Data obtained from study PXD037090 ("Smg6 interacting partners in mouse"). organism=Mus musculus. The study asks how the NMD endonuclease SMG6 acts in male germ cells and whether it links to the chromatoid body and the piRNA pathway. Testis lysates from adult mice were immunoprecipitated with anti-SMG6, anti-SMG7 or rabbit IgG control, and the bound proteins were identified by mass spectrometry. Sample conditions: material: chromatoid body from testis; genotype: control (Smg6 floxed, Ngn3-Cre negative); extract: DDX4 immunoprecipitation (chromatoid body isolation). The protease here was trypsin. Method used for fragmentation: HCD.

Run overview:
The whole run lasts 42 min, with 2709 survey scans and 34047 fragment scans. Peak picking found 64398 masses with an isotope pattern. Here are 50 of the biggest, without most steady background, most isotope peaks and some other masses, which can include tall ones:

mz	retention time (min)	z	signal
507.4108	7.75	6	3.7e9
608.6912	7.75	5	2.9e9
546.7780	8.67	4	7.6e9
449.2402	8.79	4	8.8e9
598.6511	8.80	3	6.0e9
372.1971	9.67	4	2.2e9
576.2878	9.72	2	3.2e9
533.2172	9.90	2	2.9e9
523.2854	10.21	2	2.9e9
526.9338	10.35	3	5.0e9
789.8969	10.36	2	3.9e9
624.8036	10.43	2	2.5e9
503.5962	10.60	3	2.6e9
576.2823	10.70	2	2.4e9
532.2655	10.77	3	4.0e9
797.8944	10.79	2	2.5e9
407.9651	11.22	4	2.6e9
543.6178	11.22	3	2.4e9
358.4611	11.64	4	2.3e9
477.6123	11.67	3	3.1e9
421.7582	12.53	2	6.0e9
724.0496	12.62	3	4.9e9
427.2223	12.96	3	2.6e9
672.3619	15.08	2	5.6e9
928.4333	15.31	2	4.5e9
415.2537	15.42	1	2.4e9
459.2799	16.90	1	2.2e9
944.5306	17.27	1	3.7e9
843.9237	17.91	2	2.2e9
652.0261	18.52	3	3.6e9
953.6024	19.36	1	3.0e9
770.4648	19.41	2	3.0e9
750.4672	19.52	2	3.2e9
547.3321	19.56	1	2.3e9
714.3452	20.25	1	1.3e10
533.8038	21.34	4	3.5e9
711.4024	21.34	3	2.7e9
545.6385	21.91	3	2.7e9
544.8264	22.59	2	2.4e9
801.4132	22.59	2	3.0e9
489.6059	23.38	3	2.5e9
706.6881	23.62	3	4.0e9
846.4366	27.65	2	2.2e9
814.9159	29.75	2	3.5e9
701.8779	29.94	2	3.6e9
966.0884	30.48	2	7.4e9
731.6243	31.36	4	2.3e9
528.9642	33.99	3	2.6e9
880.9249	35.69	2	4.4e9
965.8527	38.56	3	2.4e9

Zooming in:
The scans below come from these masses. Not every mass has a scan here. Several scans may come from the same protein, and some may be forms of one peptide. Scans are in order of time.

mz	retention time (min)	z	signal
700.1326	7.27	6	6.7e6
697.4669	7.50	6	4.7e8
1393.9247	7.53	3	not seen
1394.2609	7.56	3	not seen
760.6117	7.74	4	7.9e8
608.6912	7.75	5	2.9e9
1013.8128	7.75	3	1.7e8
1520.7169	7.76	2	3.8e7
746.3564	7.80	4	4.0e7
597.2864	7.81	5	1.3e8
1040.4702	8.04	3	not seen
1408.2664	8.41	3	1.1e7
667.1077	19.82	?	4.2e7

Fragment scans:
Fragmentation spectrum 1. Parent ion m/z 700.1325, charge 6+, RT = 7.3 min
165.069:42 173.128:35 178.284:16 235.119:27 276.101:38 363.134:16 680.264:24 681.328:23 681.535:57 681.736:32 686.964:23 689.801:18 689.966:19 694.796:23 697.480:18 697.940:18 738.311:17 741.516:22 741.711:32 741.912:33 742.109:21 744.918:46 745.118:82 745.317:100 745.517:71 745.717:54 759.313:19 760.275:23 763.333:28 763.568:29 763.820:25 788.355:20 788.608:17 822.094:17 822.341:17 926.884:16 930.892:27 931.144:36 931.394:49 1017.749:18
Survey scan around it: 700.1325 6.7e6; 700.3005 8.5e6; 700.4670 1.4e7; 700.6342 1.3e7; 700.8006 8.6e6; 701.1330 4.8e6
Call: M[+15.9949]QSLPTTHPHPHSSSRPQSHTSNQC[+57.0215]NQC[+57.0215]TC[+57.0215]SHHC[+57.0215]R (uncertain)
Assigned peaks:
165.069 42 ?
173.128 35 ?
178.284 16 ?
235.119 27 ?
276.101 38 b2
363.134 16 b3
680.264 24 y10++
681.328 23 ?
681.535 57 ?
681.736 32 ?
686.964 23 ?
689.801 18 ?
689.966 19 ?
694.796 23 ?
697.480 18 ?
697.940 18 ?
738.311 17 ?
741.516 22 ?
741.711 32 ?
741.912 33 ?
742.109 21 ?
744.918 46 ?
745.118 82 ?
745.317 100 ?
745.517 71 ?
745.717 54 ?
759.313 19 ?
760.275 23 y11++
763.333 28 ?
763.568 29 ?
763.820 25 ?
788.355 20 ?
788.608 17 ?
822.094 17 ?
822.341 17 ?
926.884 16 ?
930.892 27 ?
931.144 36 ?
931.394 49 ?
1017.749 18 ?

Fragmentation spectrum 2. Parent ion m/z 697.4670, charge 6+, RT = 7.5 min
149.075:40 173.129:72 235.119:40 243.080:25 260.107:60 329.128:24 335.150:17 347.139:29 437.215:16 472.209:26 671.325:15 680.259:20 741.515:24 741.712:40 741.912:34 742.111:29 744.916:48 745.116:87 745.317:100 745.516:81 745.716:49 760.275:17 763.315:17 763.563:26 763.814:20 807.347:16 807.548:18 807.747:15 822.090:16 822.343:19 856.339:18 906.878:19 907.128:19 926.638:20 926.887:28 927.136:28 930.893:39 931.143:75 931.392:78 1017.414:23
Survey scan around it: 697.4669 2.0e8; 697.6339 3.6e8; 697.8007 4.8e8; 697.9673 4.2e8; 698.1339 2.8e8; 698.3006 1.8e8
Call: MQSLPTTHPHPHSSSRPQSHTSNQC[+57.0215]NQC[+57.0215]TC[+57.0215]SHHC[+57.0215]R (uncertain)
Assigned peaks:
149.075 40 ?
173.129 72 ?
235.119 40 ?
243.080 25 b2-NH3
260.107 60 b2
329.128 24 b3-H2O
335.150 17 y2
347.139 29 b3
437.215 16 ?
472.209 26 y3
671.325 15 ?
680.259 20 y10++
741.515 24 ?
741.712 40 ?
741.912 34 ?
742.111 29 ?
744.916 48 ?
745.116 87 ?
745.317 100 ?
745.516 81 ?
745.716 49 ?
760.275 17 y11++
763.315 17 ?
763.563 26 ?
763.814 20 ?
807.347 16 ?
807.548 18 ?
807.747 15 ?
822.090 16 ?
822.343 19 ?
856.339 18 y6
906.878 19 ?
907.128 19 ?
926.638 20 ?
926.887 28 ?
927.136 28 ?
930.893 39 ?
931.143 75 ?
931.392 78 ?
1017.414 23 y25+++

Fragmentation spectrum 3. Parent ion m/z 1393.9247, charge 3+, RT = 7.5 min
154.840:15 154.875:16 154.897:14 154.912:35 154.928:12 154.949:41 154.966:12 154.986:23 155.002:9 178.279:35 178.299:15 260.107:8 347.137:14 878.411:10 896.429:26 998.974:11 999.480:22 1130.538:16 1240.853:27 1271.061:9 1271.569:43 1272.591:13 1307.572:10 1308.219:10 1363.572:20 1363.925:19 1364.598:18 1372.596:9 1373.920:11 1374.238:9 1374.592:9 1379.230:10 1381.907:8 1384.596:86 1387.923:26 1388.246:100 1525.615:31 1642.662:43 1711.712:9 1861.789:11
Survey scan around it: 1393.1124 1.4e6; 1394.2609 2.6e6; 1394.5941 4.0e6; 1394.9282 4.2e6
Call: MQSLPTTHPHPHSSSRPQSHTSNQC[+57.0215]NQC[+57.0215]TC[+57.0215]SHHC[+57.0215]R (uncertain)
Assigned peaks:
154.840 15 ?
154.875 16 ?
154.897 14 ?
154.912 35 ?
154.928 12 ?
154.949 41 ?
154.966 12 ?
154.986 23 ?
155.002 9 ?
178.279 35 ?
178.299 15 ?
260.107 8 b2
347.137 14 b3
878.411 10 b8-H2O
896.429 26 b8
998.974 11 ?
999.480 22 ?
1130.538 16 b10
1240.853 27 ?
1271.061 9 ?
1271.569 43 ?
1272.591 13 ?
1307.572 10 ?
1308.219 10 ?
1363.572 20 ?
1363.925 19 ?
1364.598 18 ?
1372.596 9 ?
1373.920 11 ?
1374.238 9 ?
1374.592 9 ?
1379.230 10 ?
1381.907 8 ?
1384.596 86 ?
1387.923 26 parent-H2O+++
1388.246 100 parent-NH3+++
1525.615 31 y25++
1642.662 43 y27++
1711.712 9 ?
1861.789 11 ?

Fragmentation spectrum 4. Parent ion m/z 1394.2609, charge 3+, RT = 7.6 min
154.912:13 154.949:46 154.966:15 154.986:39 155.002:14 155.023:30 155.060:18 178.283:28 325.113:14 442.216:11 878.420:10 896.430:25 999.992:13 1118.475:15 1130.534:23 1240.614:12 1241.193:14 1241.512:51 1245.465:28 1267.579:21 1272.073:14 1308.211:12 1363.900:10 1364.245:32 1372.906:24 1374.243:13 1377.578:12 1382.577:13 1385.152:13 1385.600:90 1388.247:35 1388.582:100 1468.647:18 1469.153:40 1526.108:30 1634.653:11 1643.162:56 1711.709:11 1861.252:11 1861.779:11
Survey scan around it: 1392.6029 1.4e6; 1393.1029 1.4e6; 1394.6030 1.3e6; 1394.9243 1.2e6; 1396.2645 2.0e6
Call: MQSLPTTHPHPHSSSRPQSHTSNQC[+57.0215]N[+0.9840]QC[+57.0215]TC[+57.0215]SHHC[+57.0215]R (outside chance); alternatively MQSLPTTHPHPHSSSRPQSHTSN[+0.9840]QC[+57.0215]NQC[+57.0215]TC[+57.0215]SHHC[+57.0215]R (outside chance); alternatively MQSLPTTHPHPHSSSRPQ[+0.9840]SHTSNQC[+57.0215]NQC[+57.0215]TC[+57.0215]SHHC[+57.0215]R (outside chance)
Assigned peaks, assuming the first:
154.912 13 ?
154.949 46 ?
154.966 15 ?
154.986 39 ?
155.002 14 ?
155.023 30 ?
155.060 18 ?
178.283 28 ?
325.113 14 ?
442.216 11 b4-H2O
878.420 10 b8-H2O
896.430 25 b8
999.992 13 ?
1118.475 15 ?
1130.534 23 b10
1240.614 12 ?
1241.193 14 ?
1241.512 51 ?
1245.465 28 y9
1267.579 21 ?
1272.073 14 ?
1308.211 12 ?
1363.900 10 ?
1364.245 32 ?
1372.906 24 ?
1374.243 13 ?
1377.578 12 ?
1382.577 13 ?
1385.152 13 ?
1385.600 90 ?
1388.247 35 parent-H2O+++
1388.582 100 parent-NH3+++
1468.647 18 b26++
1469.153 40 b26++ isotope
1526.108 30 y25++
1634.653 11 y27-NH3++
1643.162 56 y27++
1711.709 11 y28++
1861.252 11 y31++
1861.779 11 ?

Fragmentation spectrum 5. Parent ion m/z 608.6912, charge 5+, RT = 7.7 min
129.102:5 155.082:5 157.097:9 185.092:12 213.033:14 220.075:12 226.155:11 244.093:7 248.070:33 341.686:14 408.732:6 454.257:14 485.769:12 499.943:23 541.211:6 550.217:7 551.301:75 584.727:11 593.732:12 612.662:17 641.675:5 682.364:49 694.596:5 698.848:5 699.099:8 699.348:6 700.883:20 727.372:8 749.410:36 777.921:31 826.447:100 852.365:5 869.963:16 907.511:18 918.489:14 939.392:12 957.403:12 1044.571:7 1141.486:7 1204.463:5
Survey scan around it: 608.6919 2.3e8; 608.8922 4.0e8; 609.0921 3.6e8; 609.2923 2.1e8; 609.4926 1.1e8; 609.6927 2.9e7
Call: SC[+57.0215]SQAGHAGSSSSPSPGPPMKHPKPSVHSR (probable)
Assigned peaks:
129.102 5 ?
155.082 5 int PG
157.097 9 int SP-CO
185.092 12 int SP
213.033 14 ?
220.075 12 a2
226.155 11 int PK
244.093 7 ?
248.070 33 b2
341.686 14 y6++
408.732 6 ?
454.257 14 y8++
485.769 12 ?
499.943 23 y13+++
541.211 6 ?
550.217 7 b12-H2O++
551.301 75 y15+++
584.727 11 ?
593.732 12 b13-H2O++
612.662 17 y17+++
641.675 5 y18+++
682.364 49 y6
694.596 5 ?
698.848 5 ?
699.099 8 ?
699.348 6 ?
700.883 20 y12++
727.372 8 ?
749.410 36 y13++
777.921 31 y14++
826.447 100 y15++
852.365 5 ?
869.963 16 y16++
907.511 18 y8
918.489 14 y17++
939.392 12 ?
957.403 12 ?
1044.571 7 y9
1141.486 7 ?
1204.463 5 b13

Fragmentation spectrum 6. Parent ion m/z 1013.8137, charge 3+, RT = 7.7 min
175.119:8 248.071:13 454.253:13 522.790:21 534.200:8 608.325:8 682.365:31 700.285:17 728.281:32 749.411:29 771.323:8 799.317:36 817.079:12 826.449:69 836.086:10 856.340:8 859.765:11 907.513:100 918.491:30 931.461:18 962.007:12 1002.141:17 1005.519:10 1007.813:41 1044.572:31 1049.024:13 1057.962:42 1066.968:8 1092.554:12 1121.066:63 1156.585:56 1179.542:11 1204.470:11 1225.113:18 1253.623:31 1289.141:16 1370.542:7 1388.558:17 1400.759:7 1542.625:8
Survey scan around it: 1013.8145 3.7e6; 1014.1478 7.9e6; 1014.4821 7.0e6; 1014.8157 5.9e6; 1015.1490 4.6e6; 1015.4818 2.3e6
The same neutral mass as scan 5, in a different charge state and at about the same time. The peaks in common include that scan's b2, b13, y6, y8, y9, y13++, y15++ and y17++.
Call: SC[+57.0215]SQAGHAGSSSSPSPGPPMKHPKPSVHSR (secure)
Assigned peaks:
175.119 8 y1
248.071 13 b2
454.253 13 int PPMK
522.790 21 y9++
534.200 8 b5
608.325 8 int PGPPMK
682.365 31 y6
700.285 17 a7
728.281 32 b7
749.411 29 y13++
771.323 8 a8
799.317 36 b8
817.079 12 ?
826.449 69 y15++
836.086 10 ?
856.340 8 b9
859.765 11 ?
907.513 100 y8
918.491 30 y17++
931.461 18 y28+++
962.007 12 y18++
1002.141 17 ?
1005.519 10 y19++
1007.813 41 parent-H2O+++
1044.572 31 y9
1049.024 13 ?
1057.962 42 b22-H2O++
1066.968 8 b22++
1092.554 12 y21++
1121.066 63 y22++
1156.585 56 y23++
1179.542 11 b24++
1204.470 11 b13
1225.113 18 y24++
1253.623 31 y25++
1289.141 16 y26++
1370.542 7 b15-H2O
1388.558 17 b15
1400.759 7 y12
1542.625 8 b17

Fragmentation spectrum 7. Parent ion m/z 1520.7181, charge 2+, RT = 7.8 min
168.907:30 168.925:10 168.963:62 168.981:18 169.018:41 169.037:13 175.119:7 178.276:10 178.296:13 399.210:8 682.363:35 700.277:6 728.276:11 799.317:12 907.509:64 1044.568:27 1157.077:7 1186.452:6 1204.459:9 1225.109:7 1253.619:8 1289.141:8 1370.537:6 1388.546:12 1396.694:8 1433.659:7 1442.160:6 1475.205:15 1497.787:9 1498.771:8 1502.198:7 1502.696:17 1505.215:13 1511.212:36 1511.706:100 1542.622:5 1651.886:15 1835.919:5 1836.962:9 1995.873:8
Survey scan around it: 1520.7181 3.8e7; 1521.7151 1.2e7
Call: SC[+57.0215]SQAGHAGSSSSPSPGPPMKHPKPSVHSR as its M+1 isotope (probable)
Assigned peaks:
168.907 30 ?
168.925 10 ?
168.963 62 ?
168.981 18 ?
169.018 41 ?
169.037 13 ?
175.119 7 y1
178.276 10 ?
178.296 13 ?
399.210 8 y3
682.363 35 y6
700.277 6 ?
728.276 11 b7
799.317 12 b8
907.509 64 y8
1044.568 27 y9
1157.077 7 ?
1186.452 6 b13-H2O
1204.459 9 b13
1225.109 7 y24++
1253.619 8 y25++
1289.141 8 y26++
1370.537 6 b15-H2O
1388.546 12 b15
1396.694 8 y28++
1433.659 7 ?
1442.160 6 ?
1475.205 15 ?
1497.787 9 ?
1498.771 8 ?
1502.198 7 ?
1502.696 17 ?
1505.215 13 ?
1511.212 36 parent-H2O++
1511.706 100 parent-NH3++
1542.622 5 b17
1651.886 15 y15
1835.919 5 ?
1836.962 9 ?
1995.873 8 b21

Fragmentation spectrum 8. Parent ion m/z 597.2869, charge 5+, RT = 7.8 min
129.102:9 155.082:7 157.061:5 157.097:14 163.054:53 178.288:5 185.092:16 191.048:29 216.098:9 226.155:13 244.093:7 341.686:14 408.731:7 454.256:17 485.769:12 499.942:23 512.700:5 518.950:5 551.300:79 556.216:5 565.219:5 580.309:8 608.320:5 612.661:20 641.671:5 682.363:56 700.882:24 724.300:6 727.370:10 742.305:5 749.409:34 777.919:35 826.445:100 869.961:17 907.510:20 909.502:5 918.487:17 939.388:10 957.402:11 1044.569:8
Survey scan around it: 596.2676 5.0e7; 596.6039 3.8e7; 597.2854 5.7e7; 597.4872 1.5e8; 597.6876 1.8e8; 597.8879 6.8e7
Against scan 6, this peptide measures about 57.02 Da lighter. The peaks in common include that scan's y6, y8, y9, y13++, y15++ and y17++. Moved by the same mass: that scan's b2 to 191.048.
Call: SCSQAGHAGSSSSPSPGPPMKHPKPSVHSR (probable)
Assigned peaks:
129.102 9 ?
155.082 7 int PG
157.061 5 ?
157.097 14 int SP-CO
163.054 53 a2
178.288 5 ?
185.092 16 int SP
191.048 29 b2
216.098 9 int SQ
226.155 13 int PK
244.093 7 ?
341.686 14 y6++
408.731 7 ?
454.256 17 y8++
485.769 12 ?
499.942 23 y13+++
512.700 5 ?
518.950 5 y14+++
551.300 79 y15+++
556.216 5 ?
565.219 5 b13-H2O++
580.309 8 y16+++
608.320 5 int PGPPMK
612.661 20 y17+++
641.671 5 y18+++
682.363 56 y6
700.882 24 y12++
724.300 6 ?
727.370 10 ?
742.305 5 ?
749.409 34 y13++
777.919 35 y14++
826.445 100 y15++
869.961 17 y16++
907.510 20 y8
909.502 5 ?
918.487 17 y17++
939.388 10 ?
957.402 11 ?
1044.569 8 y9

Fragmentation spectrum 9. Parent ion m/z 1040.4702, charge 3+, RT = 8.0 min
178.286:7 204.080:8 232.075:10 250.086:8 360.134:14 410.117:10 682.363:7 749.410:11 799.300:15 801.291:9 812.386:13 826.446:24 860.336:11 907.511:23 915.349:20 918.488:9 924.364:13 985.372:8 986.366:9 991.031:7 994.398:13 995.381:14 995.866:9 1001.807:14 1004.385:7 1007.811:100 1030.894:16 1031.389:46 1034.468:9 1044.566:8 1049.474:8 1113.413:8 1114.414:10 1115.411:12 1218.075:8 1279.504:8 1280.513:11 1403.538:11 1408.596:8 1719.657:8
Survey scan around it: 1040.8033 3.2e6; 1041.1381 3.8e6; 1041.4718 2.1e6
Call: SC[+57.0215]SQAGHAGSSSS[+79.9663]PSPGPPMKHPKPSVHSR (outside chance); alternatively S[+79.9663]C[+57.0215]SQAGHAGSSSSPSPGPPMKHPKPSVHSR (outside chance); alternatively SC[+57.0215]SQAGHAGS[+79.9663]SSSPSPGPPMKHPKPSVHSR (outside chance); alternatively SC[+57.0215]S[+79.9663]QAGHAGSSSSPSPGPPMKHPKPSVHSR (outside chance)
Assigned peaks, assuming the first:
178.286 7 ?
204.080 8 ?
232.075 10 ?
250.086 8 ?
360.134 14 ?
410.117 10 ?
682.363 7 y6
749.410 11 y13++
799.300 15 ?
801.291 9 ?
812.386 13 ?
826.446 24 y15++
860.336 11 ?
907.511 23 y8
915.349 20 ?
918.488 9 y17++
924.364 13 ?
985.372 8 ?
986.366 9 ?
991.031 7 ?
994.398 13 ?
995.381 14 ?
995.866 9 ?
1001.807 14 ?
1004.385 7 ?
1007.811 100 parent-H3PO4+++
1030.894 16 ?
1031.389 46 ?
1034.468 9 parent-H2O+++
1044.566 8 y9
1049.474 8 ?
1113.413 8 ?
1114.414 10 ?
1115.411 12 ?
1218.075 8 ?
1279.504 8 ?
1280.513 11 ?
1403.538 11 ?
1408.596 8 ?
1719.657 8 b18

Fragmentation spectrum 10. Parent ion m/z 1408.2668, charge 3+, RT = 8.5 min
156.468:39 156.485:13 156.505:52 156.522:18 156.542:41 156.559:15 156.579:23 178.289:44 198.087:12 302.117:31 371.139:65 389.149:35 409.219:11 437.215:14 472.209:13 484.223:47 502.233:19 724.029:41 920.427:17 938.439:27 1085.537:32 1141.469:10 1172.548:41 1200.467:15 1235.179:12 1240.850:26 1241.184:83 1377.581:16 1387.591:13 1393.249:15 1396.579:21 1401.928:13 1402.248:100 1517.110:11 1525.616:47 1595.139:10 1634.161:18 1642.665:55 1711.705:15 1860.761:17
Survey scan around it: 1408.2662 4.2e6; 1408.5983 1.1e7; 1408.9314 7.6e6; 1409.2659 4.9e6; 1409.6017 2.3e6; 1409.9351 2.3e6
Call: none found

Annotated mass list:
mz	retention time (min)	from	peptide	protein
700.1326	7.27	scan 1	M[+15.9949]QSLPTTHPHPHSSSRPQSHTSNQC[+57.0215]NQC[+57.0215]TC[+57.0215]SHHC[+57.0215]R (uncertain)	Tnp2, if the peptide is right
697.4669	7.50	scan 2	MQSLPTTHPHPHSSSRPQSHTSNQC[+57.0215]NQC[+57.0215]TC[+57.0215]SHHC[+57.0215]R (uncertain)	Tnp2, if the peptide is right
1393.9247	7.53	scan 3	MQSLPTTHPHPHSSSRPQSHTSNQC[+57.0215]NQC[+57.0215]TC[+57.0215]SHHC[+57.0215]R (uncertain)	Tnp2, if the peptide is right
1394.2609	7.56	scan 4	MQSLPTTHPHPHSSSRPQSHTSNQC[+57.0215]N[+0.9840]QC[+57.0215]TC[+57.0215]SHHC[+57.0215]R (only a guess)	Tnp2, if the peptide is right
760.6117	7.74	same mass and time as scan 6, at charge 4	SC[+57.0215]SQAGHAGSSSSPSPGPPMKHPKPSVHSR	Tnp2
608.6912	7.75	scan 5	SC[+57.0215]SQAGHAGSSSSPSPGPPMKHPKPSVHSR	Tnp2
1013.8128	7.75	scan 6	SC[+57.0215]SQAGHAGSSSSPSPGPPMKHPKPSVHSR	Tnp2
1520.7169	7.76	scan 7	SC[+57.0215]SQAGHAGSSSSPSPGPPMKHPKPSVHSR as its M+1 isotope	Tnp2
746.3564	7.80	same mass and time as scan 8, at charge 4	SCSQAGHAGSSSSPSPGPPMKHPKPSVHSR	Tnp2
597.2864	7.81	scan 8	SCSQAGHAGSSSSPSPGPPMKHPKPSVHSR	Tnp2
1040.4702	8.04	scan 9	SC[+57.0215]SQAGHAGSSSS[+79.9663]PSPGPPMKHPKPSVHSR (only a guess)	Tnp2, if the peptide is right
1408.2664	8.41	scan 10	unknown	-
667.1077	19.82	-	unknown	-